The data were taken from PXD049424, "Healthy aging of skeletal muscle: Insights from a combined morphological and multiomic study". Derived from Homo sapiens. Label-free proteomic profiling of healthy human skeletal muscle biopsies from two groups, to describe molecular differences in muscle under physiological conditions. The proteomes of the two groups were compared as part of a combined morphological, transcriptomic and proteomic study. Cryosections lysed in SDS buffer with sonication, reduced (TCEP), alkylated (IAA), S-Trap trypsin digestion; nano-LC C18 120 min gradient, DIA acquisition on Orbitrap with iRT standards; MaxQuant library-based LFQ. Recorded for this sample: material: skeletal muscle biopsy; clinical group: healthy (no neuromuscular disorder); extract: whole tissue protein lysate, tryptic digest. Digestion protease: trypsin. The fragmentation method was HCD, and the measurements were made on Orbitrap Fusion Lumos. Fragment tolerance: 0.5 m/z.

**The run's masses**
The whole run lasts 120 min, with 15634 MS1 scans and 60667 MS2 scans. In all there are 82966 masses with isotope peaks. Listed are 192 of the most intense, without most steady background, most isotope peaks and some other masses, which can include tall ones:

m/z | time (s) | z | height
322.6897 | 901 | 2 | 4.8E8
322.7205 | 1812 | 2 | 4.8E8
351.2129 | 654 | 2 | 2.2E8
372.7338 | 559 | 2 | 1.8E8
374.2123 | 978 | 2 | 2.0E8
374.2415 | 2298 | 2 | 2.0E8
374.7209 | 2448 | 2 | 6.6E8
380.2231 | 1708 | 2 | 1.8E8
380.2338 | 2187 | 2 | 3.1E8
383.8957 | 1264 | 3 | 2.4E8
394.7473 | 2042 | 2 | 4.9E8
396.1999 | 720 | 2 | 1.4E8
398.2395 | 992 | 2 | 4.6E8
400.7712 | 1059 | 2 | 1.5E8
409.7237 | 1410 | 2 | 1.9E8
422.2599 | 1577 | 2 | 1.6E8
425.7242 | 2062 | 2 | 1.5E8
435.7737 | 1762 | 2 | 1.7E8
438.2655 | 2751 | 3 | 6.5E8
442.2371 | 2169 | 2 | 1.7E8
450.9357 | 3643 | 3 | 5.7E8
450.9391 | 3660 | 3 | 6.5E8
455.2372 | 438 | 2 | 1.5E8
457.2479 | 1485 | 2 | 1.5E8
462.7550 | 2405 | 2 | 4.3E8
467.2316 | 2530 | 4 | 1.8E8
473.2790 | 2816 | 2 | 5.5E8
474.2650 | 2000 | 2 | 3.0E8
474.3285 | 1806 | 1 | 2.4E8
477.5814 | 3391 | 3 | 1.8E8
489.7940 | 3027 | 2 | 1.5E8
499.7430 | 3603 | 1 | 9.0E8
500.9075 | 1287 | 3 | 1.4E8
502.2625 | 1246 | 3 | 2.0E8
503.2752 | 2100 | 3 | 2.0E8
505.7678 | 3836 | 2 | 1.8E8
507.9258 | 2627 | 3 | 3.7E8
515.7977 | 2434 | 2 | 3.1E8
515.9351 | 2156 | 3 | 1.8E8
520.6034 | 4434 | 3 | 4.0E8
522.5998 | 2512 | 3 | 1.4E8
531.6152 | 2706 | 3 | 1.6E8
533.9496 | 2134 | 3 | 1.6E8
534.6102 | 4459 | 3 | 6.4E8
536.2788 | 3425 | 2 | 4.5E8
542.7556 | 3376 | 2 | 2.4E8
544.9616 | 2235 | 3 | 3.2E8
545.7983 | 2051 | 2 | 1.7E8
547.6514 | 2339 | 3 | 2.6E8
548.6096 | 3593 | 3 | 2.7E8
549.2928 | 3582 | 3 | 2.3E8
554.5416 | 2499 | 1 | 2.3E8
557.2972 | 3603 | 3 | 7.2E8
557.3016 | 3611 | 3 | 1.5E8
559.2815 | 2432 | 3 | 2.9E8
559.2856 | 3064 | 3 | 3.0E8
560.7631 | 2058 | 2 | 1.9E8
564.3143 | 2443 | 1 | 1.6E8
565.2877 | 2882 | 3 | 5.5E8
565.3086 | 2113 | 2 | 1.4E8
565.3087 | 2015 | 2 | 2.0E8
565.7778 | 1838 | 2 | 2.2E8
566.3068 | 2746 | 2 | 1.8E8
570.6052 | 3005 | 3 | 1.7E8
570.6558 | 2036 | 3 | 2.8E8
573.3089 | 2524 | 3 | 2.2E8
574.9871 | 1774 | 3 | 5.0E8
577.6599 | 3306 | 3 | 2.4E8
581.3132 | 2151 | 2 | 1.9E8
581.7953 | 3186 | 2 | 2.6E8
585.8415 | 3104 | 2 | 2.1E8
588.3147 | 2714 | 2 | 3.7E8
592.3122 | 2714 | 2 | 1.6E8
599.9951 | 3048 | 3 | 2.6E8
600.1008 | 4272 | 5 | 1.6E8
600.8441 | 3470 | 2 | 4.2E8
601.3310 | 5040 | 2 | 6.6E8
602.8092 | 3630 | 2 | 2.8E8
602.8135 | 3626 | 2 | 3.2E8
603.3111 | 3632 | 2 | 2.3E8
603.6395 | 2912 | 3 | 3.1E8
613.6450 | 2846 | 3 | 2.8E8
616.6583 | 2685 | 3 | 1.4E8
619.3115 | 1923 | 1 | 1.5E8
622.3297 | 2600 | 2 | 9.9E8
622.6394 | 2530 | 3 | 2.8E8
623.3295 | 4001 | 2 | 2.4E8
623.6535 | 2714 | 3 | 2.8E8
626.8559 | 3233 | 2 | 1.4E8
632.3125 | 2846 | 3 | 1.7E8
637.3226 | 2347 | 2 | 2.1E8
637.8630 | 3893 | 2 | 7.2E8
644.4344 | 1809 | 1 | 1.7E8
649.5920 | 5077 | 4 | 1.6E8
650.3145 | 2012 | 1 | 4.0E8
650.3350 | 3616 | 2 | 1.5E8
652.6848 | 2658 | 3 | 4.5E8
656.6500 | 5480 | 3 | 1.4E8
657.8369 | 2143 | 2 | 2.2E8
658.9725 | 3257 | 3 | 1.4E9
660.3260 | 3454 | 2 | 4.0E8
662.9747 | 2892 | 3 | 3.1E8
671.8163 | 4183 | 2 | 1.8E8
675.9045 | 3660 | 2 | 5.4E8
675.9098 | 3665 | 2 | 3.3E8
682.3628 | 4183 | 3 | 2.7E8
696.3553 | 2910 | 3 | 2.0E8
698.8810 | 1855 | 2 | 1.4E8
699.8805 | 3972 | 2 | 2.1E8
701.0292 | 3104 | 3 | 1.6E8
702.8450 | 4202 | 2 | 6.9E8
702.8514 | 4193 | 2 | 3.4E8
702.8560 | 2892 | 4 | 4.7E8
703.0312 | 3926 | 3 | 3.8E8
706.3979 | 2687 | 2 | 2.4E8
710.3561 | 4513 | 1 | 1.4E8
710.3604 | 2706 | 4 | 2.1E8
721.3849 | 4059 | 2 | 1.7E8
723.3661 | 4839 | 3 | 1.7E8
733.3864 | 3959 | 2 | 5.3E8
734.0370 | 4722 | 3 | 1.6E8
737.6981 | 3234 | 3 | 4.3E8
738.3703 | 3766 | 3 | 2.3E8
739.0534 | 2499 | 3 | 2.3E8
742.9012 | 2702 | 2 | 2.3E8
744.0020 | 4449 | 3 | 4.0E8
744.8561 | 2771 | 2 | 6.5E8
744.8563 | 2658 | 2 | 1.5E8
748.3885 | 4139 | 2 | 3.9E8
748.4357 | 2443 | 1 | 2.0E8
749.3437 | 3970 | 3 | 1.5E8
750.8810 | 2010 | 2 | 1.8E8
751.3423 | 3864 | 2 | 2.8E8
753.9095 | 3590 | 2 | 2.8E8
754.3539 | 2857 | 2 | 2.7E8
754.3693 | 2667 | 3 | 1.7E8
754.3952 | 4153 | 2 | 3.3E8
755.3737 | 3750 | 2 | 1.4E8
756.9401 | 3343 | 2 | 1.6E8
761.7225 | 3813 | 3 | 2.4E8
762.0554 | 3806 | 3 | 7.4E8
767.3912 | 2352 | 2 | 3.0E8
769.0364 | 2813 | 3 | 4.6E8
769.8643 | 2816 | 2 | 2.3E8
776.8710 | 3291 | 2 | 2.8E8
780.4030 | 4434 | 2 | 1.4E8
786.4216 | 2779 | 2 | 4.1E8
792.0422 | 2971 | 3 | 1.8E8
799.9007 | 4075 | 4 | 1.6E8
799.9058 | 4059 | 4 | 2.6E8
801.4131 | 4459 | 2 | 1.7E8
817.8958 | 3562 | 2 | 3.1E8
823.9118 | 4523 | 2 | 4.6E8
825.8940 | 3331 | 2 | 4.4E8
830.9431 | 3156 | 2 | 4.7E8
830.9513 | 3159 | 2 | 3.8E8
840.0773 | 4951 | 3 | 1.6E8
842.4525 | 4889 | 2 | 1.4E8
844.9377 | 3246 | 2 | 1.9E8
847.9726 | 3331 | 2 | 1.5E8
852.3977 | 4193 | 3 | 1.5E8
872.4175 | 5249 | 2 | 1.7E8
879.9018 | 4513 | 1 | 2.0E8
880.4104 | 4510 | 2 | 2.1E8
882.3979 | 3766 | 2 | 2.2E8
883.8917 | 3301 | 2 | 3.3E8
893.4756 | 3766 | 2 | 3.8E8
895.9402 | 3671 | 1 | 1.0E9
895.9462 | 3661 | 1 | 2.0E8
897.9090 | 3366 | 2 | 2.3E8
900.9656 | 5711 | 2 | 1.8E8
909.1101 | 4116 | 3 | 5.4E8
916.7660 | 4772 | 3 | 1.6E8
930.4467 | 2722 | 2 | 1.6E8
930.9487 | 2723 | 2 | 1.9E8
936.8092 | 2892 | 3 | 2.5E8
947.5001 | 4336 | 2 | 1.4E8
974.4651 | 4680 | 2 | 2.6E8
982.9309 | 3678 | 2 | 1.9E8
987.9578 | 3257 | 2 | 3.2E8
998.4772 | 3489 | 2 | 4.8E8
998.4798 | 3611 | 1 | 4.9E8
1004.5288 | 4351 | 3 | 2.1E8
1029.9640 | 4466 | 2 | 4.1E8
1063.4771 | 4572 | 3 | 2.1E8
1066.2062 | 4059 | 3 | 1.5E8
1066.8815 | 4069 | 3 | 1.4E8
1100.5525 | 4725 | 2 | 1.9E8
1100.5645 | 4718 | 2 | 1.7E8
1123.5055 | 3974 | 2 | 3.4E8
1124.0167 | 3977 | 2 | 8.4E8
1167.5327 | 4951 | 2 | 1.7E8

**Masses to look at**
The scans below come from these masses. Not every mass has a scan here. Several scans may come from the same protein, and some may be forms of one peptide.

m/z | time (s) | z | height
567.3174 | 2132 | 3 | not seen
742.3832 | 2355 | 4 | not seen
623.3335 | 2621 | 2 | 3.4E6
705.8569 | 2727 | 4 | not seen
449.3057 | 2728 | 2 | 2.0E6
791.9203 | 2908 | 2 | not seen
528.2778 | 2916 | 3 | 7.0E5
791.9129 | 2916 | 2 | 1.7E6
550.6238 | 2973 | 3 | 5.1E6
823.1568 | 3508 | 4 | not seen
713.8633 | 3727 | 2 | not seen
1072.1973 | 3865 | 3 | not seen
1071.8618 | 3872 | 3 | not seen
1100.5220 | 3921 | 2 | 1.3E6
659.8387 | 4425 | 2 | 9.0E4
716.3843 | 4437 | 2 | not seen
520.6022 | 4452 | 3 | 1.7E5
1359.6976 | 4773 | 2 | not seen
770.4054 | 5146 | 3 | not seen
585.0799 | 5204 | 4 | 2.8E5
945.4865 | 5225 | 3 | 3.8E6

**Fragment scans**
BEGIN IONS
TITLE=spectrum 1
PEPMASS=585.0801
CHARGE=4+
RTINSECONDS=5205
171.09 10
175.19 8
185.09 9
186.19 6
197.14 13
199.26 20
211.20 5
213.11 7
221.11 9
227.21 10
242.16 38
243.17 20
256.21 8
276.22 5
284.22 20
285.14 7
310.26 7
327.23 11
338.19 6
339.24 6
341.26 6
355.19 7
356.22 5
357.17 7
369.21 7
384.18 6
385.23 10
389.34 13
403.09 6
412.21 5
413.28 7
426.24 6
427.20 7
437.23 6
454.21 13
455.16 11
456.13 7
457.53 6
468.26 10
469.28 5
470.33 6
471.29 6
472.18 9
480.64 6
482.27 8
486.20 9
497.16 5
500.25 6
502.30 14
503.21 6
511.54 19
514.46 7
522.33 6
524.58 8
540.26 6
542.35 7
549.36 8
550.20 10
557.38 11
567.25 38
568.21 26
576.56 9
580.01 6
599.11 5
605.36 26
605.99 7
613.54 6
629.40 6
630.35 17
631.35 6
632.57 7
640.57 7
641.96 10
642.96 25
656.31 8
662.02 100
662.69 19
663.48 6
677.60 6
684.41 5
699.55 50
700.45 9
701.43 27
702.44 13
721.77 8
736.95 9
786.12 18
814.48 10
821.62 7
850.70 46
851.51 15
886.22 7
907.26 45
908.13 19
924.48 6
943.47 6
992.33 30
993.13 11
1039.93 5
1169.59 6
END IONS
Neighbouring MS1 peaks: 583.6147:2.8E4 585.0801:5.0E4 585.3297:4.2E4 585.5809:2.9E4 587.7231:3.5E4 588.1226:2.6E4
Sequence: AGLLGLLEEMRD[-18.0106]DKLAQLITR
Conf.: about even
Alternative assignments: AGLLGLLEEMRDD[-18.0106]KLAQLITR (less likely); AGLLGLLEE[-18.0106]MRDDKLAQLITR (less likely)
The fragments leave the site open.
Source protein: Myosin-2 (MYH2, Q9UKX2)
Identified fragments (best match): 175.19 -> y(1), 276.22 -> y(2), 389.34 -> y(3), 502.30 -> y(4), 630.35 -> y(5), 701.43 -> y(6), 814.48 -> y(7), 786.12 -> y(13)++, 850.70 -> y(14)++, 567.25 -> y(14)+++, 907.26 -> y(15)++, 642.96 -> y(16)+++, 992.33 -> y(17)++, 662.02 -> y(17)+++, 699.55 -> y(18)+++, 242.16 -> b(3), 355.19 -> b(4), 412.21 -> b(5), 684.41 -> y(6)-NH3, 327.23 -> a(4), 721.77 -> y(12)++ or b(20)+++, 631.35 -> y(5) iso1, 702.44 -> y(6) iso1

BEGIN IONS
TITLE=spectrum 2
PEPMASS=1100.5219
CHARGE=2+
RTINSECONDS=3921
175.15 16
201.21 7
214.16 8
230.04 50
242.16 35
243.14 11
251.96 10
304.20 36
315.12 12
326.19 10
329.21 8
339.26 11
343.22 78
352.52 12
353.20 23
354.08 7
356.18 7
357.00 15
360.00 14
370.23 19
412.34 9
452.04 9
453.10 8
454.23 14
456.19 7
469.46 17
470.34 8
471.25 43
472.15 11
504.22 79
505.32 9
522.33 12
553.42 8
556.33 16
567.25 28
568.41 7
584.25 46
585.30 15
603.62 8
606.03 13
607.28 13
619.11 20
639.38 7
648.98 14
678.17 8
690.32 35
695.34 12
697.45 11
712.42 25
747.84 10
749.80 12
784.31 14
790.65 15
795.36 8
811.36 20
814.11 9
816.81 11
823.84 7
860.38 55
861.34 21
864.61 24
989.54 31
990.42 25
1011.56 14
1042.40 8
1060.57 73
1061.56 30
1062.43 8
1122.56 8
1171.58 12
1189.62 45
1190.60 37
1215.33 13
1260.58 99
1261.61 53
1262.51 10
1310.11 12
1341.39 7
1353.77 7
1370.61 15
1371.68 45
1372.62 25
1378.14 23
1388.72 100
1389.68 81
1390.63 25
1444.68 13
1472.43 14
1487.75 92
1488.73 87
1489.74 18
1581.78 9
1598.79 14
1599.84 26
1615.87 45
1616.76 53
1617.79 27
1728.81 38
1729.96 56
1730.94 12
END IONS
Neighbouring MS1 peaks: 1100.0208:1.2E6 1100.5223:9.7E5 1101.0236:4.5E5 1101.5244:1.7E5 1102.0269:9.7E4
Sequence: NDLQLQVQ[+0.9840]AEAEGLADAEER
Conf.: about even
Alternative assignments: NDLQLQVQAEAEGLADAEER selected as M+1 (less likely); NDLQLQ[+0.9840]VQAEAEGLADAEER (less likely)
Source protein: Myosin-2 (MYH2, Q9UKX2)
Identified fragments (best match): 175.15 -> y(1), 304.20 -> y(2), 504.22 -> y(4), 690.32 -> y(6), 860.38 -> y(8), 989.54 -> y(9), 1060.57 -> y(10), 1189.62 -> y(11), 1260.58 -> y(12), 1389.68 -> y(13), 1488.73 -> y(14), 1616.76 -> y(15), 1729.96 -> y(16), 230.04 -> b(2), 343.22 -> b(3), 471.25 -> b(4), 584.25 -> b(5), 712.42 -> b(6), 811.36 -> b(7), 1011.56 -> b(9), 1581.78 -> b(15), 1171.58 -> y(11)-H2O, 1598.79 -> y(15)-H2O, 326.19 -> b(3)-NH3, 454.23 -> b(4)-NH3, 567.25 -> b(5)-NH3, 695.34 -> b(6)-NH3, 1122.56 -> b(10)-H2O, 315.12 -> a(3), 556.33 -> a(5), 472.15 -> b(4) iso1, 505.32 -> y(4) iso1, 568.41 -> b(5)-NH3 iso1, 585.30 -> b(5) iso1, 861.34 -> y(8) iso1, 990.42 -> y(9) iso1, 1061.56 -> y(10) iso1, 1190.60 -> y(11) iso1, 1261.61 -> y(12) iso1, 1390.63 -> y(13) iso1, 1489.74 -> y(14) iso1, 1617.79 -> y(15) iso1, 1730.94 -> y(16) iso1

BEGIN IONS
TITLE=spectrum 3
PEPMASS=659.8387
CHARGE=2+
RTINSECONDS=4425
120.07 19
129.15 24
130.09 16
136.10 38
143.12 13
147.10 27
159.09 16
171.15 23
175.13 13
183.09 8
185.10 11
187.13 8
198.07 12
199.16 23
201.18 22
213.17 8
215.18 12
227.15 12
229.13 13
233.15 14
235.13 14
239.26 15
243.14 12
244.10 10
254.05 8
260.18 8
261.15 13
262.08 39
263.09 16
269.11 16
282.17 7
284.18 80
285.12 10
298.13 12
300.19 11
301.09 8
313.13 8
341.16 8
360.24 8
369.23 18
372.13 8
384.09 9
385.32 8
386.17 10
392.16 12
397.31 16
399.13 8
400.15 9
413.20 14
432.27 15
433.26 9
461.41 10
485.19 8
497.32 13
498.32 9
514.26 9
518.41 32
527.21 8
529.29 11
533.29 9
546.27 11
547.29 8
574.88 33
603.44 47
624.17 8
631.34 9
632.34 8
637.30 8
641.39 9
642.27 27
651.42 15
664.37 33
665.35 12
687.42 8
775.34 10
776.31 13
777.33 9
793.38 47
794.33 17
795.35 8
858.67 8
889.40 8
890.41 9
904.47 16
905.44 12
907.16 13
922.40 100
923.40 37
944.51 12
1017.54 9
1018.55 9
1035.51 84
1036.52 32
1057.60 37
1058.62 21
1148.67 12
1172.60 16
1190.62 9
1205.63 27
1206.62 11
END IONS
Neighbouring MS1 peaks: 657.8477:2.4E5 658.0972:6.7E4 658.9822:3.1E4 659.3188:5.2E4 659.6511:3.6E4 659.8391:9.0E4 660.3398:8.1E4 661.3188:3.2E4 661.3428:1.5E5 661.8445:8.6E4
Sequence: LGLLEEMRDDK
Conf.: almost certain
Source protein: Myosin-2 (MYH2, Q9UKX2)
Identified fragments: 147.10 -> y(1), 262.08 -> y(2), 533.29 -> y(4), 664.37 -> y(5), 793.38 -> y(6), 922.40 -> y(7), 1035.51 -> y(8), 518.41 -> y(8)++, 1148.67 -> y(9), 574.88 -> y(9)++, 1205.63 -> y(10), 603.44 -> y(10)++, 171.15 -> b(2), 284.18 -> b(3), 397.31 -> b(4), 1057.60 -> b(9), 1172.60 -> b(10), 129.15 -> y(1)-H2O, 360.24 -> y(3)-NH3, 775.34 -> y(6)-H2O, 776.31 -> y(6)-NH3, 1017.54 -> y(8)-H2O, 637.30 -> b(6)-H2O, 143.12 -> a(2), 369.23 -> a(4), 665.35 -> y(5) iso1, 794.33 -> y(6) iso1, 923.40 -> y(7) iso1, 1036.52 -> y(8) iso1, 1058.62 -> b(9) iso1, 1206.62 -> y(10) iso1

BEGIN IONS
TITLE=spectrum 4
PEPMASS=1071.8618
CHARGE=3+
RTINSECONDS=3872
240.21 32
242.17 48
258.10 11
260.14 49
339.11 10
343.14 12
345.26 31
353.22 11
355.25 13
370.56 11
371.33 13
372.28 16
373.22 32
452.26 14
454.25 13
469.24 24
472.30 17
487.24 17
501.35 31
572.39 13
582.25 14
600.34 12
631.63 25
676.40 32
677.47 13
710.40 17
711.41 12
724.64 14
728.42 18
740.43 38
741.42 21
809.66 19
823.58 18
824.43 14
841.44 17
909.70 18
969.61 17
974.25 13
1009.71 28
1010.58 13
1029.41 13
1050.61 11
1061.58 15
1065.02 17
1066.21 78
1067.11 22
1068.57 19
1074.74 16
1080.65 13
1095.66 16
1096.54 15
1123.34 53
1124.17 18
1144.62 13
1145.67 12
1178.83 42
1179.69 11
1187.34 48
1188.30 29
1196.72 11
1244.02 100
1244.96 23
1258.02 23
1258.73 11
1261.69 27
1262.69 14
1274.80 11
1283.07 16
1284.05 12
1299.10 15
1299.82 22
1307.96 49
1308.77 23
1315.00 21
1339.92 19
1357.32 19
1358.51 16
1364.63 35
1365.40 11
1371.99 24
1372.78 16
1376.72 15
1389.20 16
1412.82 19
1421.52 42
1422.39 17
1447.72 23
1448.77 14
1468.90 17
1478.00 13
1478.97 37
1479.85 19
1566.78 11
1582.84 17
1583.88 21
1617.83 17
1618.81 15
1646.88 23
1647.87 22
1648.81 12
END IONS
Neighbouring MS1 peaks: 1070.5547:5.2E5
Sequence: EKNDLQLQVQAEAEGLADAEERC[+57.0215]DQLIK
Conf.: almost certain
Source protein: Myosin-2 (MYH2, Q9UKX2)
Identified fragments: 260.14 -> y(2), 373.22 -> y(3), 501.35 -> y(4), 1061.58 -> y(8), 1261.69 -> y(10), 1376.72 -> y(11), 1447.72 -> y(12), 1617.83 -> y(14), 809.66 -> y(14)++, 909.70 -> y(16)++, 974.25 -> y(17)++, 1009.71 -> y(18)++, 1123.34 -> y(20)++, 1187.34 -> y(21)++, 1244.02 -> y(22)++, 1307.96 -> y(23)++, 1364.63 -> y(24)++, 1478.97 -> y(26)++, 258.10 -> b(2), 372.28 -> b(3), 487.24 -> b(4), 600.34 -> b(5), 728.42 -> b(6), 841.44 -> b(7), 969.61 -> b(8), 1068.57 -> b(9), 1196.72 -> b(10), 1299.82 -> b(23)++, 1357.32 -> b(24)++, 1478.00 -> b(26)++, 242.17 -> y(2)-H2O, 240.21 -> b(2)-H2O, 469.24 -> b(4)-H2O, 582.25 -> b(5)-H2O, 1050.61 -> b(9)-H2O, 355.25 -> y(3)-H2O or b(3)-NH3, 1421.52 -> b(25)++ or y(25)++, 1066.21 -> prec-H2O+++, 1262.69 -> y(10) iso1, 1448.77 -> y(12) iso1, 1618.81 -> y(14) iso1

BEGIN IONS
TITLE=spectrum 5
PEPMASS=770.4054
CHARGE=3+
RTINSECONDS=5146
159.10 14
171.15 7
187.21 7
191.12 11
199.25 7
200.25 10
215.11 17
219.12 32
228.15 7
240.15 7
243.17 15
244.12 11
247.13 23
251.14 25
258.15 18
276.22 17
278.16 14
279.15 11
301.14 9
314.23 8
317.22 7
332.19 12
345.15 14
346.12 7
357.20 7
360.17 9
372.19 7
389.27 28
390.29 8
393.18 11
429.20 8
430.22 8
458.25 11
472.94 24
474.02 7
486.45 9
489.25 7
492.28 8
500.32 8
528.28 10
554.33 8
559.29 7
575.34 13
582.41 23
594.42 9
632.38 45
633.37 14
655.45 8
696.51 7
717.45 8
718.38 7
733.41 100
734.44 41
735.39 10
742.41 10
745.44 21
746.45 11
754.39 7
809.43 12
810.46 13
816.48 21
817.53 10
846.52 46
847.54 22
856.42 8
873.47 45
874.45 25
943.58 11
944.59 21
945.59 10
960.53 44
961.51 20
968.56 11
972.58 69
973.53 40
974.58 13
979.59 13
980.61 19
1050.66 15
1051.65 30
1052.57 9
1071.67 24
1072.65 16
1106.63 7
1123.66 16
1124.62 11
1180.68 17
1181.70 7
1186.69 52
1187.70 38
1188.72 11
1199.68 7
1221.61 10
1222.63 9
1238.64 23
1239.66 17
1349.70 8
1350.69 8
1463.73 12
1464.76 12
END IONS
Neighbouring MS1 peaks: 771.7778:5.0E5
Sequence: FALIHYAGVVDYNITGWLEK
Conf.: almost certain
Source protein: Myosin-2 (MYH2, Q9UKX2)
Identified fragments: 276.22 -> y(2), 389.27 -> y(3), 575.34 -> y(4), 632.38 -> y(5), 733.41 -> y(6), 846.52 -> y(7), 960.53 -> y(8), 1123.66 -> y(9), 1238.64 -> y(10), 219.12 -> b(2), 332.19 -> b(3), 582.41 -> b(5), 745.44 -> b(6), 816.48 -> b(7), 873.47 -> b(8), 972.58 -> b(9), 1071.67 -> b(10), 1186.69 -> b(11), 1349.70 -> b(12), 1463.73 -> b(13), 258.15 -> y(2)-H2O, 372.19 -> y(3)-NH3, 1106.63 -> y(9)-NH3, 1221.61 -> y(10)-NH3, 314.23 -> b(3)-H2O, 191.12 -> a(2), 717.45 -> a(6), 944.59 -> a(9), 159.10 -> immonium W, 390.29 -> y(3) iso1, 633.37 -> y(5) iso1, 734.44 -> y(6) iso1, 746.45 -> b(6) iso1, 817.53 -> b(7) iso1, 847.54 -> y(7) iso1, 874.45 -> b(8) iso1, 961.51 -> y(8) iso1, 973.53 -> b(9) iso1, 1072.65 -> b(10) iso1, 1124.62 -> y(9) iso1, 1187.70 -> b(11) iso1, 1222.63 -> y(10)-NH3 iso1, 1239.66 -> y(10) iso1, 1350.69 -> b(12) iso1, 1464.76 -> b(13) iso1

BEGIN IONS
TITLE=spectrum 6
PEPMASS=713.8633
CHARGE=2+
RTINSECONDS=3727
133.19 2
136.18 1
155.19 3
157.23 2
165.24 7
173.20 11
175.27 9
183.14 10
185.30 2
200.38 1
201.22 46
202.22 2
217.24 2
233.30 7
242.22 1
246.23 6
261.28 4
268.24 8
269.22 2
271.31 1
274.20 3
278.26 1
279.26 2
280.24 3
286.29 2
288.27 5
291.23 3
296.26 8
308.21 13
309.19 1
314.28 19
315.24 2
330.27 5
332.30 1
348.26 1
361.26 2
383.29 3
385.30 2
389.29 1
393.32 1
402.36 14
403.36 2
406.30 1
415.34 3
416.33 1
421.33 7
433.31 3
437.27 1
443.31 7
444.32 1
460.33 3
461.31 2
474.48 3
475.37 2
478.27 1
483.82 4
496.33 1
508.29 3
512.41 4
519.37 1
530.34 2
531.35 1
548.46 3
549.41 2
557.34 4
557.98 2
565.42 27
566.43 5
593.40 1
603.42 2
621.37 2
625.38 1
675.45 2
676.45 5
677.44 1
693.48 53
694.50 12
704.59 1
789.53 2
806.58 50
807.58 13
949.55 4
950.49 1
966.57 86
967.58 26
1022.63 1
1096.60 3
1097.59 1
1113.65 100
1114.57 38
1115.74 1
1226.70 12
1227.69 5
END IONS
Sequence: EAIFC[+57.0215]IQYNIR
Conf.: almost certain
Source protein: Myosin-2 (MYH2, Q9UKX2)
Identified fragments: 175.27 -> y(1), 288.27 -> y(2), 402.36 -> y(3), 565.42 -> y(4), 693.48 -> y(5), 806.58 -> y(6), 966.57 -> y(7), 483.82 -> y(7)++, 1113.65 -> y(8), 557.34 -> y(8)++, 1226.70 -> y(9), 201.22 -> b(2), 314.28 -> b(3), 461.31 -> b(4), 621.37 -> b(5), 385.30 -> y(3)-NH3, 548.46 -> y(4)-NH3, 675.45 -> y(5)-H2O, 676.45 -> y(5)-NH3, 789.53 -> y(6)-NH3, 949.55 -> y(7)-NH3, 1096.60 -> y(8)-NH3, 183.14 -> b(2)-H2O, 296.26 -> b(3)-H2O, 443.31 -> b(4)-H2O, 173.20 -> a(2), 433.31 -> a(4), 403.36 -> y(3) iso1, 444.32 -> b(4)-H2O iso1, 566.43 -> y(4) iso1, 677.44 -> y(5)-NH3 iso1, 694.50 -> y(5) iso1, 807.58 -> y(6) iso1, 950.49 -> y(7)-NH3 iso1, 967.58 -> y(7) iso1, 1097.59 -> y(8)-NH3 iso1, 1114.57 -> y(8) iso1, 1227.69 -> y(9) iso1

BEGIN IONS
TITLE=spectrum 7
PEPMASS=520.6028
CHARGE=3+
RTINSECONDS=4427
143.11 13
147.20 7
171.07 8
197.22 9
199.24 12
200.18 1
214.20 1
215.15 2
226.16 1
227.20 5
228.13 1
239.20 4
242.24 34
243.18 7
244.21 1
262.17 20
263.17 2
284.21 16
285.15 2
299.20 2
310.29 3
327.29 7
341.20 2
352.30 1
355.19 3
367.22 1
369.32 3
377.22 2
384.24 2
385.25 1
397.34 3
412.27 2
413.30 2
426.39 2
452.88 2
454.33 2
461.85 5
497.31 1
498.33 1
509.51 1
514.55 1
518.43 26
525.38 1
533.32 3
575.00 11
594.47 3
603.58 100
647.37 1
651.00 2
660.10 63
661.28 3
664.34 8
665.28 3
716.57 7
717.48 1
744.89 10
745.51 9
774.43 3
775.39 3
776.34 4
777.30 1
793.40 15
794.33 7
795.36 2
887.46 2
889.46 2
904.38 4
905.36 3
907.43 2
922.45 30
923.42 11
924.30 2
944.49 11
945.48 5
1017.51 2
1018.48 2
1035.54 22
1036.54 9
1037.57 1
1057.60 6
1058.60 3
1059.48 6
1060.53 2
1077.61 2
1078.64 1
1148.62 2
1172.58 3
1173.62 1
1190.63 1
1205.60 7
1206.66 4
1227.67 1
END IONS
Against scan 3, this peptide measures about 241.12 Da heavier. Recurring here: that scan's y(6), y(7), y(8), y(8)++, y(9), y(9)++, y(10) and y(10)++.
Sequence: AGLLGLLEEMRDDK
Conf.: highly likely
Source protein: Myosin-2 (MYH2, Q9UKX2)
Identified fragments: 147.20 -> y(1), 262.17 -> y(2), 533.32 -> y(4), 664.34 -> y(5), 793.40 -> y(6), 397.34 -> y(6)++, 922.45 -> y(7), 461.85 -> y(7)++, 1035.54 -> y(8), 518.43 -> y(8)++, 1148.62 -> y(9), 575.00 -> y(9)++, 1205.60 -> y(10), 603.58 -> y(10)++, 660.10 -> y(11)++, 716.57 -> y(12)++, 744.89 -> y(13)++, 242.24 -> b(3), 355.19 -> b(4), 775.39 -> y(6)-H2O, 776.34 -> y(6)-NH3, 327.29 -> a(4), 665.28 -> y(5) iso1, 777.30 -> y(6)-NH3 iso1, 794.33 -> y(6) iso1, 923.42 -> y(7) iso1, 1036.54 -> y(8) iso1, 1206.66 -> y(10) iso1

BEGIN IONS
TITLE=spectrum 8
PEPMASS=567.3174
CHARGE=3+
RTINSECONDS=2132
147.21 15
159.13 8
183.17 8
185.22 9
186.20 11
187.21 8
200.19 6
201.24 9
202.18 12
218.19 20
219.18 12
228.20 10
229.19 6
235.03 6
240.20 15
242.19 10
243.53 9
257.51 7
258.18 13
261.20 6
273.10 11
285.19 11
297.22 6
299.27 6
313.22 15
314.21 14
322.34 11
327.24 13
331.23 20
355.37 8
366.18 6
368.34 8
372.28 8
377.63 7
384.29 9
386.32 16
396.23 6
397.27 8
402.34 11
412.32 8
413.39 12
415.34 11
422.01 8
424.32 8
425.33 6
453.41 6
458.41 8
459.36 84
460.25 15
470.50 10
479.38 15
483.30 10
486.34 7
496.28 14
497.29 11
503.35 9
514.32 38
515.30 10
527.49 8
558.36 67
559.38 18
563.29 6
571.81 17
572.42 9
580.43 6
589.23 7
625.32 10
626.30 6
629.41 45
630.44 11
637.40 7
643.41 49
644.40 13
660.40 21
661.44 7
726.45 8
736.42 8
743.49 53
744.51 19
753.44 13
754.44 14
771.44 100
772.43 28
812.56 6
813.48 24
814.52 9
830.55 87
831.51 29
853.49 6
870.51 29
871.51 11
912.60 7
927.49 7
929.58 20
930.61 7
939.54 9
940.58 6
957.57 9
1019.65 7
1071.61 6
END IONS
Sequence: KGQTVEQVSNAVGALAK
Conf.: almost certain
Source protein: Myosin-2 (MYH2, Q9UKX2)
Identified fragments: 147.21 -> y(1), 218.19 -> y(2), 331.23 -> y(3), 402.34 -> y(4), 459.36 -> y(5), 558.36 -> y(6), 629.41 -> y(7), 743.49 -> y(8), 372.28 -> y(8)++, 830.55 -> y(9), 929.58 -> y(10), 186.20 -> b(2), 415.34 -> b(4), 514.32 -> b(5), 322.34 -> b(6)++, 771.44 -> b(7), 386.32 -> b(7)++, 870.51 -> b(8), 957.57 -> b(9), 479.38 -> b(9)++, 1071.61 -> b(10), 571.81 -> b(11)++, 200.19 -> y(2)-H2O, 384.29 -> y(4)-H2O, 726.45 -> y(8)-NH3, 813.48 -> y(9)-NH3, 912.60 -> y(10)-NH3, 297.22 -> b(3)-NH3, 397.27 -> b(4)-H2O, 496.28 -> b(5)-H2O, 625.32 -> b(6)-H2O, 753.44 -> b(7)-H2O, 754.44 -> b(7)-NH3, 853.49 -> b(8)-NH3, 939.54 -> b(9)-H2O, 486.34 -> a(5), 643.41 -> b(6) or y(13)++, 460.25 -> y(5) iso1, 515.30 -> b(5) iso1, 559.38 -> y(6) iso1, 630.44 -> y(7) iso1, 744.51 -> y(8) iso1, 772.43 -> b(7) iso1, 814.52 -> y(9)-NH3 iso1, 831.51 -> y(9) iso1, 871.51 -> b(8) iso1, 930.61 -> y(10) iso1, 940.58 -> b(9)-H2O iso1

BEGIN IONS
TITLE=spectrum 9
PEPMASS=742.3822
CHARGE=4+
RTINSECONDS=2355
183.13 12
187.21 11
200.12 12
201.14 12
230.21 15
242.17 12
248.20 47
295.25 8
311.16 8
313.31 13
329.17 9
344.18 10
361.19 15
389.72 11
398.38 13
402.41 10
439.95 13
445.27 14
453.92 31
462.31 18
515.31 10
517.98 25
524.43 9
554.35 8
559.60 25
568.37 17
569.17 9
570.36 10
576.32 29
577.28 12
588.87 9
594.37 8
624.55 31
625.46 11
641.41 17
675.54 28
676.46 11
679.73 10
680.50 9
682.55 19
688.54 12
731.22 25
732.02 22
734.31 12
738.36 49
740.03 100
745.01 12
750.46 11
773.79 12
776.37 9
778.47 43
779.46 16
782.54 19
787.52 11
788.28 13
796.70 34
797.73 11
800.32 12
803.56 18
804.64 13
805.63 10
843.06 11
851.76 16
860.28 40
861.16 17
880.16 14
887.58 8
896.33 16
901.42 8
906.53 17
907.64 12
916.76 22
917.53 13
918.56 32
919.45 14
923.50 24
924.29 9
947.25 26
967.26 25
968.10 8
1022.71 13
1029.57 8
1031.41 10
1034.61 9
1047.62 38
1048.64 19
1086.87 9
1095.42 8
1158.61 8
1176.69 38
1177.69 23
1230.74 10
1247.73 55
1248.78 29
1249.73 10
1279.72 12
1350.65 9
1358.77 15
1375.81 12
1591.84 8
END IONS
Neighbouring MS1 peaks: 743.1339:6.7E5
Sequence: KALQEAHQQTLDDLQAEEDKVNTLTK
Conf.: almost certain
Source protein: Myosin-2 (MYH2, Q9UKX2) (or a close relative)
Identified fragments: 248.20 -> y(2), 361.19 -> y(3), 462.31 -> y(4), 576.32 -> y(5), 675.54 -> y(6), 803.56 -> y(7), 402.41 -> y(7)++, 918.56 -> y(8), 1047.62 -> y(9), 524.43 -> y(9)++, 1176.69 -> y(10), 588.87 -> y(10)++, 1247.73 -> y(11), 624.55 -> y(11)++, 1375.81 -> y(12), 688.54 -> y(12)++, 745.01 -> y(13)++, 916.76 -> y(16)++, 967.26 -> y(17)++, 1031.41 -> y(18)++, 1095.42 -> y(19)++, 200.12 -> b(2), 313.31 -> b(3), 570.36 -> b(5), 641.41 -> b(6), 778.47 -> b(7), 389.72 -> b(7)++, 906.53 -> b(8), 453.92 -> b(8)++, 1034.61 -> b(9), 517.98 -> b(9)++, 682.55 -> b(12)++, 740.03 -> b(13)++, 1591.84 -> b(14), 796.70 -> b(14)++, 896.33 -> b(16)++, 230.21 -> y(2)-H2O, 445.27 -> y(4)-NH3, 1029.57 -> y(9)-H2O, 1158.61 -> y(10)-H2O, 183.13 -> b(2)-NH3, 295.25 -> b(3)-H2O, 787.52 -> b(14)-H2O++, 750.46 -> a(7), 860.28 -> y(15)++ or b(15)++, 1230.74 -> b(11)-H2O or y(11)-NH3, 577.28 -> y(5) iso1, 676.46 -> y(6) iso1, 779.46 -> b(7) iso1, 907.64 -> b(8) iso1, 919.45 -> y(8) iso1, 1048.64 -> y(9) iso1, 1177.69 -> y(10) iso1

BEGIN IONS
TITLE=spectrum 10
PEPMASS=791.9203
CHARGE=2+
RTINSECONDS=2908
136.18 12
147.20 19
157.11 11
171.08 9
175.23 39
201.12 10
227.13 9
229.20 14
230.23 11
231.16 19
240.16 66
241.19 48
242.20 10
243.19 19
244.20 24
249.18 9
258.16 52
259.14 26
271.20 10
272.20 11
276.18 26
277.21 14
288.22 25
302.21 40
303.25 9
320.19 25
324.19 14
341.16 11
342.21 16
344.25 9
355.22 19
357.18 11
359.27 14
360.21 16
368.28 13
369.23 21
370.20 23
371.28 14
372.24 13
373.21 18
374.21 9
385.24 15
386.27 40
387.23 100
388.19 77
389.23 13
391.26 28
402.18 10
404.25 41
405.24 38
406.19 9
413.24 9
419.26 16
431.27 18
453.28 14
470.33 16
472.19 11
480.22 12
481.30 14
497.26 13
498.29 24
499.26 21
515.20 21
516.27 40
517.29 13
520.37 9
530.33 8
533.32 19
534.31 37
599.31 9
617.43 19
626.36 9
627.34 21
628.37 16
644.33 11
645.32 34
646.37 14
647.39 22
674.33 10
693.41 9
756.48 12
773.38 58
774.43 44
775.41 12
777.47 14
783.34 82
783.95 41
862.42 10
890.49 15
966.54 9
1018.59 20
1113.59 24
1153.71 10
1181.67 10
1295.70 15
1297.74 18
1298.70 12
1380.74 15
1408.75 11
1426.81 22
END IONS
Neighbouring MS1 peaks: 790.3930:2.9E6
Relative to scan 6, the neutral mass is about 156.11 Da heavier. Shared peaks include that scan's y(1), y(2), y(3), y(5), y(7) and y(8). Shifted by that mass: that scan's b(2) to 357.18 (b(3) here), b(3) to 470.33 (b(4) here), b(4) to 617.43 (b(5) here), b(5) to 777.47 (b(6) here).
Sequence: REAIFC[+57.0215]IQYNIR
Conf.: highly likely
Source protein: Myosin-2 (MYH2, Q9UKX2)
Identified fragments: 175.23 -> y(1), 288.22 -> y(2), 402.18 -> y(3), 693.41 -> y(5), 966.54 -> y(7), 1113.59 -> y(8), 1297.74 -> y(10), 1426.81 -> y(11), 357.18 -> b(3), 470.33 -> b(4), 617.43 -> b(5), 777.47 -> b(6), 890.49 -> b(7), 1018.59 -> b(8), 1181.67 -> b(9), 1295.70 -> b(10), 1408.75 -> b(11), 157.11 -> y(1)-H2O, 271.20 -> y(2)-NH3, 385.24 -> y(3)-NH3, 453.28 -> b(4)-NH3, 599.31 -> b(5)-H2O, 258.16 -> a(2), 783.34 -> prec-H2O++, 136.18 -> immonium Y, 1298.70 -> y(10) iso1

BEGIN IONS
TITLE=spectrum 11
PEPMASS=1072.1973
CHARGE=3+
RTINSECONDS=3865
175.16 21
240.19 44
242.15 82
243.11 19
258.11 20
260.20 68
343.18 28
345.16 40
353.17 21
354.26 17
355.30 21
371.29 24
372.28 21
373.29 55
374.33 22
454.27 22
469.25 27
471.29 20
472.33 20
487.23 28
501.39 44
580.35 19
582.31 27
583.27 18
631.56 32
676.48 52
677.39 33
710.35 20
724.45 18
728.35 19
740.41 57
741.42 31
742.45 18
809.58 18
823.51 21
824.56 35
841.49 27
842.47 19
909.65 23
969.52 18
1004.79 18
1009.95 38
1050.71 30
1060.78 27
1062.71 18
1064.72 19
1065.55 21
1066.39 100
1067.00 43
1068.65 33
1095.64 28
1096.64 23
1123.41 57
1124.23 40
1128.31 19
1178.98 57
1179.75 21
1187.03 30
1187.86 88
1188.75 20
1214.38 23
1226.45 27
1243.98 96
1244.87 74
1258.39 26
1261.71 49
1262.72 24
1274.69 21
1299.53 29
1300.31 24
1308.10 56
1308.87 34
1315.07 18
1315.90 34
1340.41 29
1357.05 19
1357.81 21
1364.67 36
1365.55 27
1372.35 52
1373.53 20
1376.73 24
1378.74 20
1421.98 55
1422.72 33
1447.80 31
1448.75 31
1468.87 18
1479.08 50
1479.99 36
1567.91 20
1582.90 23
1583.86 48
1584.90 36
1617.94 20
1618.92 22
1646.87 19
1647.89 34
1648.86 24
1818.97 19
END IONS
Sequence: EKNDLQLQVQAEAEGLADAEERC[+57.0215]DQLIK selected as M+1
Conf.: more likely than not
Alternative assignments: EKNDLQLQVQ[+0.9840]AEAEGLADAEERC[+57.0215]DQLIK (less likely)
The extra dalton could be deamidation or an isotope peak.
Source protein: Myosin-2 (MYH2, Q9UKX2), if the peptide is right
Identified fragments (best match): 260.20 -> y(2), 373.29 -> y(3), 501.39 -> y(4), 1261.71 -> y(10), 631.56 -> y(10)++, 1376.73 -> y(11), 1447.80 -> y(12), 724.45 -> y(12)++, 1617.94 -> y(14), 809.58 -> y(14)++, 909.65 -> y(16)++, 1009.95 -> y(18)++, 1123.41 -> y(20)++, 1187.03 -> y(21)++, 1243.98 -> y(22)++, 1308.10 -> y(23)++, 1364.67 -> y(24)++, 1421.98 -> y(25)++, 1479.08 -> y(26)++, 258.11 -> b(2), 487.23 -> b(4), 728.35 -> b(6), 841.49 -> b(7), 969.52 -> b(8), 1068.65 -> b(9), 1357.05 -> b(24)++, 242.15 -> y(2)-H2O, 1064.72 -> y(19)-H2O++, 240.19 -> b(2)-H2O, 469.25 -> b(4)-H2O, 582.31 -> b(5)-H2O, 1050.71 -> b(9)-H2O, 1378.74 -> b(12)-H2O, 1468.87 -> b(26)-H2O++, 355.30 -> y(3)-H2O or b(3)-NH3, 710.35 -> b(6)-H2O or y(19)-H2O+++, 823.51 -> b(7)-H2O or y(22)-H2O+++, 1262.72 -> y(10) iso1, 1448.75 -> y(12) iso1, 1618.92 -> y(14) iso1

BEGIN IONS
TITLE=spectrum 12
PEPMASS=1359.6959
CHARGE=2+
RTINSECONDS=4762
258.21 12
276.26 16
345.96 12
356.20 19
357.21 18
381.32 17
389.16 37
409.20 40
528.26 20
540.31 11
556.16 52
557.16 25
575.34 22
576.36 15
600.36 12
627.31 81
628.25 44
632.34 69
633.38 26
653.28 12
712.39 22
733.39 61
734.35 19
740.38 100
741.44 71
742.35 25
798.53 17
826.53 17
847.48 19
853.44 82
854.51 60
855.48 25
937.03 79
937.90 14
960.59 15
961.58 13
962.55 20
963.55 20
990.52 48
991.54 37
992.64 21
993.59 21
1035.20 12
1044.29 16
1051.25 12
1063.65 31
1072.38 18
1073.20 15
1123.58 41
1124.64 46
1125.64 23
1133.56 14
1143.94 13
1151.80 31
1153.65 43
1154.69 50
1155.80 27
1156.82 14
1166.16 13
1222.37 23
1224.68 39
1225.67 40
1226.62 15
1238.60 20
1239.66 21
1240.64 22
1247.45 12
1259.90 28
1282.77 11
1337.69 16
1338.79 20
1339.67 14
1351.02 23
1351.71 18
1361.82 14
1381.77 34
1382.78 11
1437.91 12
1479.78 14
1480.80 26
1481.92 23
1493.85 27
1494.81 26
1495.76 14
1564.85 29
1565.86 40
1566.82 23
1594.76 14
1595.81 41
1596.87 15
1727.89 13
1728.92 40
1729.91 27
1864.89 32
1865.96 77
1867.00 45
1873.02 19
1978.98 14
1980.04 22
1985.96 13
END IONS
Compared with scan 5, this peptide measures about 409.18 Da heavier. The peaks in common include scan 5's y(2), y(3), y(4), y(5) and y(6). Moved by the same mass: scan 5's b(13) to 1873.02 (b(17) here).
Sequence: AEAHFALIHYAGVVDYN[+0.9840]ITGWLEK
Conf.: highly likely
Source protein: Myosin-2 (MYH2, Q9UKX2)
Identified fragments: 276.26 -> y(2), 389.16 -> y(3), 575.34 -> y(4), 632.34 -> y(5), 733.39 -> y(6), 1124.64 -> y(9), 1239.66 -> y(10), 1338.79 -> y(11), 1494.81 -> y(13), 1565.86 -> y(14), 1728.92 -> y(15), 1865.96 -> y(16), 1978.98 -> y(17), 1259.90 -> y(22)++, 409.20 -> b(4), 556.16 -> b(5), 627.31 -> b(6), 740.38 -> b(7), 853.44 -> b(8), 990.52 -> b(9), 1153.65 -> b(10), 1224.68 -> b(11), 1479.78 -> b(14), 1594.76 -> b(15), 1873.02 -> b(17), 937.03 -> b(17)++, 1985.96 -> b(18), 993.59 -> b(18)++, 258.21 -> y(2)-H2O, 528.26 -> a(5), 712.39 -> a(7), 962.55 -> a(9), 557.16 -> b(5) iso1, 628.25 -> b(6) iso1, 633.38 -> y(5) iso1, 734.35 -> y(6) iso1, 991.54 -> b(9) iso1, 1339.67 -> y(11) iso1, 1495.76 -> y(13) iso1, 1566.82 -> y(14) iso1, 1729.91 -> y(15) iso1, 1867.00 -> y(16) iso1

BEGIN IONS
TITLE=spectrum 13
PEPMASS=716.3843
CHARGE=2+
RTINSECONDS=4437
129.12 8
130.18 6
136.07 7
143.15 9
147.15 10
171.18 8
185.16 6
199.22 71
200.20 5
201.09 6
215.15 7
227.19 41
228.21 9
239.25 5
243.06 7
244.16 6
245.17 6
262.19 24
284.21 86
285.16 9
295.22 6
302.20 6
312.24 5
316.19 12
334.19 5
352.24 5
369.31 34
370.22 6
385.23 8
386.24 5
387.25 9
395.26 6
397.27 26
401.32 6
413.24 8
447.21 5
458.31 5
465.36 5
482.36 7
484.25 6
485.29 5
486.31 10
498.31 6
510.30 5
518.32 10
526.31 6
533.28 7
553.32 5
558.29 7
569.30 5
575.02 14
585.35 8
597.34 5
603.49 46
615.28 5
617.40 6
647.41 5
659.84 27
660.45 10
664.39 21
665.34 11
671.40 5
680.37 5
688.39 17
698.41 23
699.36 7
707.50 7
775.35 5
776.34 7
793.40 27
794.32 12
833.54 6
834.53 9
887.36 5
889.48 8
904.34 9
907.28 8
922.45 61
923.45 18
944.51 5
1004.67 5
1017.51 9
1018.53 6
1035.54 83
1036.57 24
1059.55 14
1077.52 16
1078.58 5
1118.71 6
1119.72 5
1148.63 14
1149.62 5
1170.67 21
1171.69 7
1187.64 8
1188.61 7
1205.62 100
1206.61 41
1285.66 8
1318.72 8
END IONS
Relative to scan 3, this peptide measures about 113.09 Da heavier. Recurring here: scan 3's y(6), y(7), y(8), y(8)++, y(9), y(9)++, y(10) and y(10)++. Moved by the same mass: scan 3's b(2) to 284.21 (b(3) here), b(9) to 1170.67 (b(10) here), b(10) to 1285.66 (b(11) here).
Sequence: LLGLLEEMRDDK
Conf.: almost certain
Source protein: Myosin-2 (MYH2, Q9UKX2)
Identified fragments: 147.15 -> y(1), 262.19 -> y(2), 533.28 -> y(4), 664.39 -> y(5), 793.40 -> y(6), 922.45 -> y(7), 1035.54 -> y(8), 518.32 -> y(8)++, 1148.63 -> y(9), 575.02 -> y(9)++, 1205.62 -> y(10), 603.49 -> y(10)++, 1318.72 -> y(11), 659.84 -> y(11)++, 227.19 -> b(2), 284.21 -> b(3), 1170.67 -> b(10), 1285.66 -> b(11), 129.12 -> y(1)-H2O, 245.17 -> y(2)-NH3, 647.41 -> y(5)-NH3, 775.35 -> y(6)-H2O, 776.34 -> y(6)-NH3, 904.34 -> y(7)-H2O, 1017.51 -> y(8)-H2O, 1187.64 -> y(10)-H2O, 199.22 -> a(2), 369.31 -> a(4), 482.36 -> a(5), 397.27 -> b(4) or y(6)++, 707.50 -> prec-H2O++, 665.34 -> y(5) iso1, 794.32 -> y(6) iso1, 923.45 -> y(7) iso1, 1036.57 -> y(8) iso1, 1149.62 -> y(9) iso1, 1171.69 -> b(10) iso1, 1206.61 -> y(10) iso1

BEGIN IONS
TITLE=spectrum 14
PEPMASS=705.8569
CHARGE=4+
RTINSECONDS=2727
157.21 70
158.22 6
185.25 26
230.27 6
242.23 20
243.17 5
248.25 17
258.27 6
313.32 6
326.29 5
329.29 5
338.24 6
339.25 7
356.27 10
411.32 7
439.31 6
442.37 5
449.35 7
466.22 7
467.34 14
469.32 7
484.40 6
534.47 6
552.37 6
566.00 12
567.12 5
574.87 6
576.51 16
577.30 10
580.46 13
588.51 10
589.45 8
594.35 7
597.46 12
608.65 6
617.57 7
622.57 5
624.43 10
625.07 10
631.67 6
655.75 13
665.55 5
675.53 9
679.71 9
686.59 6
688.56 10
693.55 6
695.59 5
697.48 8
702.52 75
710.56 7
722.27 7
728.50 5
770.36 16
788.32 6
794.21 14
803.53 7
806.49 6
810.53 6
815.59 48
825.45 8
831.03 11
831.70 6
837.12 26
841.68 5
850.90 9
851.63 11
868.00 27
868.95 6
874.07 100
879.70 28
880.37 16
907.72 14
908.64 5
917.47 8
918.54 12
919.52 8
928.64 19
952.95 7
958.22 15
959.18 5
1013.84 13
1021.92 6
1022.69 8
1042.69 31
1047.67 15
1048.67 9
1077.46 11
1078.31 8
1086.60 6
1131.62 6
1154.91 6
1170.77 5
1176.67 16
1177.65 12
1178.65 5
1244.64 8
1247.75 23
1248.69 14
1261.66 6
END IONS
Sequence: ALQEAHQQTLD[-18.0106]DLQAEEDKVNTLTK
Conf.: about even
Alternative assignments: ALQEAHQQTLDD[-18.0106]LQAEEDKVNTLTK (about even)
The fragments leave the site open.
Source protein: Myosin-2 (MYH2, Q9UKX2) (or a close relative)
Identified fragments (best match): 248.25 -> y(2), 576.51 -> y(5), 675.53 -> y(6), 803.53 -> y(7), 918.54 -> y(8), 1047.67 -> y(9), 1176.67 -> y(10), 1247.75 -> y(11), 624.43 -> y(11)++, 688.56 -> y(12)++, 850.90 -> y(15)++, 907.72 -> y(16)++, 958.22 -> y(17)++, 1154.91 -> y(20)++, 770.36 -> y(20)+++, 837.12 -> y(22)+++, 879.70 -> y(23)+++, 185.25 -> b(2), 313.32 -> b(3), 442.37 -> b(4), 230.27 -> y(2)-H2O, 157.21 -> a(2), 919.52 -> y(8) iso1, 1048.67 -> y(9) iso1, 1177.65 -> y(10) iso1, 1248.69 -> y(11) iso1

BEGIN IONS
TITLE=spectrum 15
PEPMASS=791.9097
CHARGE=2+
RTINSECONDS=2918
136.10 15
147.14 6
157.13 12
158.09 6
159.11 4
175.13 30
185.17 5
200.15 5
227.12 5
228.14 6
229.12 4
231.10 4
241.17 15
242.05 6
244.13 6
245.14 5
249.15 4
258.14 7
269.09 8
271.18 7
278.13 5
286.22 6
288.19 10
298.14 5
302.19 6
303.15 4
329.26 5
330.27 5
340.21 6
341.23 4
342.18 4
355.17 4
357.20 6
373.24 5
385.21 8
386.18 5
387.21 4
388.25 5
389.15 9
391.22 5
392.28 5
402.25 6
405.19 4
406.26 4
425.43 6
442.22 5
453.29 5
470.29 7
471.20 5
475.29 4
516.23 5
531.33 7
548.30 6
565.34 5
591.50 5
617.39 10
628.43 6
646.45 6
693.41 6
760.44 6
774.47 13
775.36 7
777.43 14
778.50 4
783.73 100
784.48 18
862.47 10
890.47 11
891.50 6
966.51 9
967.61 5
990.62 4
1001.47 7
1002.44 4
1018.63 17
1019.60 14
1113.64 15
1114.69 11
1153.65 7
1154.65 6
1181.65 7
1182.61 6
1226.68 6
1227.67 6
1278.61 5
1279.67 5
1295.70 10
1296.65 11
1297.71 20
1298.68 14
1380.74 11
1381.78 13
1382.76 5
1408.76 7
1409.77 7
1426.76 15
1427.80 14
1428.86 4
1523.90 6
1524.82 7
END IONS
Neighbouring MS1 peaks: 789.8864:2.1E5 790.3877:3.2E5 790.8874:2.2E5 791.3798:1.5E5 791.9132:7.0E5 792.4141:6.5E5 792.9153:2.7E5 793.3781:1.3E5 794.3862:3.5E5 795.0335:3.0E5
Same precursor as scan 10 and at about the same time. The peaks in common include that scan's y(1), y(2), y(3), y(5), y(7), y(8), y(10) and y(11).
Sequence: REAIFC[+57.0215]IQYNIR
Conf.: almost certain
Source protein: Myosin-2 (MYH2, Q9UKX2)
Identified fragments: 175.13 -> y(1), 288.19 -> y(2), 402.25 -> y(3), 565.34 -> y(4), 693.41 -> y(5), 966.51 -> y(7), 1113.64 -> y(8), 1226.68 -> y(9), 1297.71 -> y(10), 1426.76 -> y(11), 286.22 -> b(2), 357.20 -> b(3), 470.29 -> b(4), 617.39 -> b(5), 777.43 -> b(6), 389.15 -> b(6)++, 890.47 -> b(7), 1018.63 -> b(8), 1181.65 -> b(9), 1295.70 -> b(10), 157.13 -> y(1)-H2O, 271.18 -> y(2)-NH3, 385.21 -> y(3)-NH3, 548.30 -> y(4)-NH3, 1279.67 -> y(10)-H2O, 269.09 -> b(2)-NH3, 340.21 -> b(3)-NH3, 453.29 -> b(4)-NH3, 760.44 -> b(6)-NH3, 1001.47 -> b(8)-NH3, 1278.61 -> b(10)-NH3, 258.14 -> a(2), 329.26 -> a(3), 442.22 -> a(4), 862.47 -> a(7), 1153.65 -> a(9), 1380.74 -> a(11), 136.10 -> immonium Y, 778.50 -> b(6) iso1, 891.50 -> b(7) iso1, 967.61 -> y(7) iso1, 1002.44 -> b(8)-NH3 iso1, 1019.60 -> b(8) iso1, 1114.69 -> y(8) iso1, 1182.61 -> b(9) iso1, 1298.68 -> y(10) iso1, 1427.80 -> y(11) iso1

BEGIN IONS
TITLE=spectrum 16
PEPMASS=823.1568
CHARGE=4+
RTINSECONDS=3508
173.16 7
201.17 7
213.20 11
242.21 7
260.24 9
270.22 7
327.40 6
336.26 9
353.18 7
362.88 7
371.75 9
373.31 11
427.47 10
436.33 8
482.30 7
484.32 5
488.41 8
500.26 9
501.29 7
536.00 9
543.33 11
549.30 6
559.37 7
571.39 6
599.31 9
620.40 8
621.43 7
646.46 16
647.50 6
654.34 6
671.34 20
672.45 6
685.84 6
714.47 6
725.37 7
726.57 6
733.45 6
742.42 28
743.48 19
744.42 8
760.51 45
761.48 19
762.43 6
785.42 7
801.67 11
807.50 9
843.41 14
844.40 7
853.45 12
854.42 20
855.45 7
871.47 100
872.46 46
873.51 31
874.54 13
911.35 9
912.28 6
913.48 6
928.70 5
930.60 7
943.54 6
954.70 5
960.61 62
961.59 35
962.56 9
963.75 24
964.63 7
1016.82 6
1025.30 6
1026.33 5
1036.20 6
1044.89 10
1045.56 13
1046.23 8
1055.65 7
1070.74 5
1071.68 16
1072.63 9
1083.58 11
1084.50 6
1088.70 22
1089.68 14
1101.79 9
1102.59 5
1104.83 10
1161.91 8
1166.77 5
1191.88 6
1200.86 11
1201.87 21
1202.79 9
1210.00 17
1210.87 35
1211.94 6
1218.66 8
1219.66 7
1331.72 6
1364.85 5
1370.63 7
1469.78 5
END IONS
Sequence: QREEQAEPDGTEVADKAAYLQSLNSADLLK
Conf.: almost certain
Source protein: Myosin-2 (MYH2, Q9UKX2) (or a close relative)
Identified fragments: 260.24 -> y(2), 373.31 -> y(3), 488.41 -> y(4), 559.37 -> y(5), 646.46 -> y(6), 760.51 -> y(7), 960.61 -> y(9), 1088.70 -> y(10), 1364.85 -> y(12), 1025.30 -> y(19)++, 1161.91 -> y(22)++, 1210.00 -> y(23)++, 807.50 -> y(23)+++, 543.33 -> b(4), 671.34 -> b(5), 336.26 -> b(5)++, 742.42 -> b(6), 371.75 -> b(6)++, 871.47 -> b(7), 436.33 -> b(7)++, 1083.58 -> b(9), 1370.63 -> b(12), 685.84 -> b(12)++, 1469.78 -> b(13), 963.75 -> b(18)++, 1044.89 -> b(19)++, 1101.79 -> b(20)++, 242.21 -> y(2)-H2O, 943.54 -> y(9)-NH3, 1070.74 -> y(10)-H2O, 1071.68 -> y(10)-NH3, 654.34 -> b(5)-NH3, 725.37 -> b(6)-NH3, 853.45 -> b(7)-H2O, 854.42 -> b(7)-NH3, 714.47 -> a(6), 911.35 -> y(17)++ or b(25)+++, 1201.87 -> y(11) or y(23)-NH3++, 647.50 -> y(6) iso1, 672.45 -> b(5) iso1, 761.48 -> y(7) iso1, 855.45 -> b(7)-NH3 iso1, 872.46 -> b(7) iso1, 961.59 -> y(9) iso1, 1072.63 -> y(10)-NH3 iso1, 1084.50 -> b(9) iso1, 1089.68 -> y(10) iso1

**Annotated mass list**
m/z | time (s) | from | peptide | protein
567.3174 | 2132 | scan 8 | KGQTVEQVSNAVGALAK | MYH2
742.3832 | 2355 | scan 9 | KALQEAHQQTLDDLQAEEDKVNTLTK | MYH2 (or a close relative)
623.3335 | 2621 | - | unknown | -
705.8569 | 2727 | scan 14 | ALQEAHQQTLD[-18.0106]DLQAEEDKVNTLTK (site uncertain) | MYH2 (or a close relative)
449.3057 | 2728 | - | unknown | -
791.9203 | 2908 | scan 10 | REAIFC[+57.0215]IQYNIR | MYH2
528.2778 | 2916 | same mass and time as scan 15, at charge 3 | REAIFC[+57.0215]IQYNIR | MYH2
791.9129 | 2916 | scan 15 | REAIFC[+57.0215]IQYNIR | MYH2
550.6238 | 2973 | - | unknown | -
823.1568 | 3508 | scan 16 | QREEQAEPDGTEVADKAAYLQSLNSADLLK | MYH2 (or a close relative)
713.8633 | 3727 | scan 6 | EAIFC[+57.0215]IQYNIR | MYH2
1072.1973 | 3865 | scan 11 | EKNDLQLQVQAEAEGLADAEERC[+57.0215]DQLIK selected as M+1 (uncertain) | MYH2, if the peptide is right
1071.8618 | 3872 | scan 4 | EKNDLQLQVQAEAEGLADAEERC[+57.0215]DQLIK | MYH2
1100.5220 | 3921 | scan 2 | NDLQLQVQ[+0.9840]AEAEGLADAEER (modification uncertain) | MYH2
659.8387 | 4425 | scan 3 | LGLLEEMRDDK | MYH2
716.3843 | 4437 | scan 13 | LLGLLEEMRDDK | MYH2
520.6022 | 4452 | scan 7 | AGLLGLLEEMRDDK | MYH2
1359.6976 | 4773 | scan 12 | AEAHFALIHYAGVVDYN[+0.9840]ITGWLEK | MYH2
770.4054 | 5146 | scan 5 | FALIHYAGVVDYNITGWLEK | MYH2
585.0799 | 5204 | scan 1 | AGLLGLLEEMRD[-18.0106]DKLAQLITR (site uncertain) | MYH2
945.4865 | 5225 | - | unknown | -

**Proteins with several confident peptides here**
- Scans 1, 2, 3, 4, 5, 6, 7, 8, 9, 10, 12, 13, 14, 15 and 16: 14 peptides of Myosin-2 (MYH2, Q9UKX2). These scans cover residues 371-400, 416-432, 576-599, 773-793, 814-825, 889-916 and 1003-1028 of its 1941 residues. 3 of the peptides could also come from a close relative. Scan 11 may belong here too.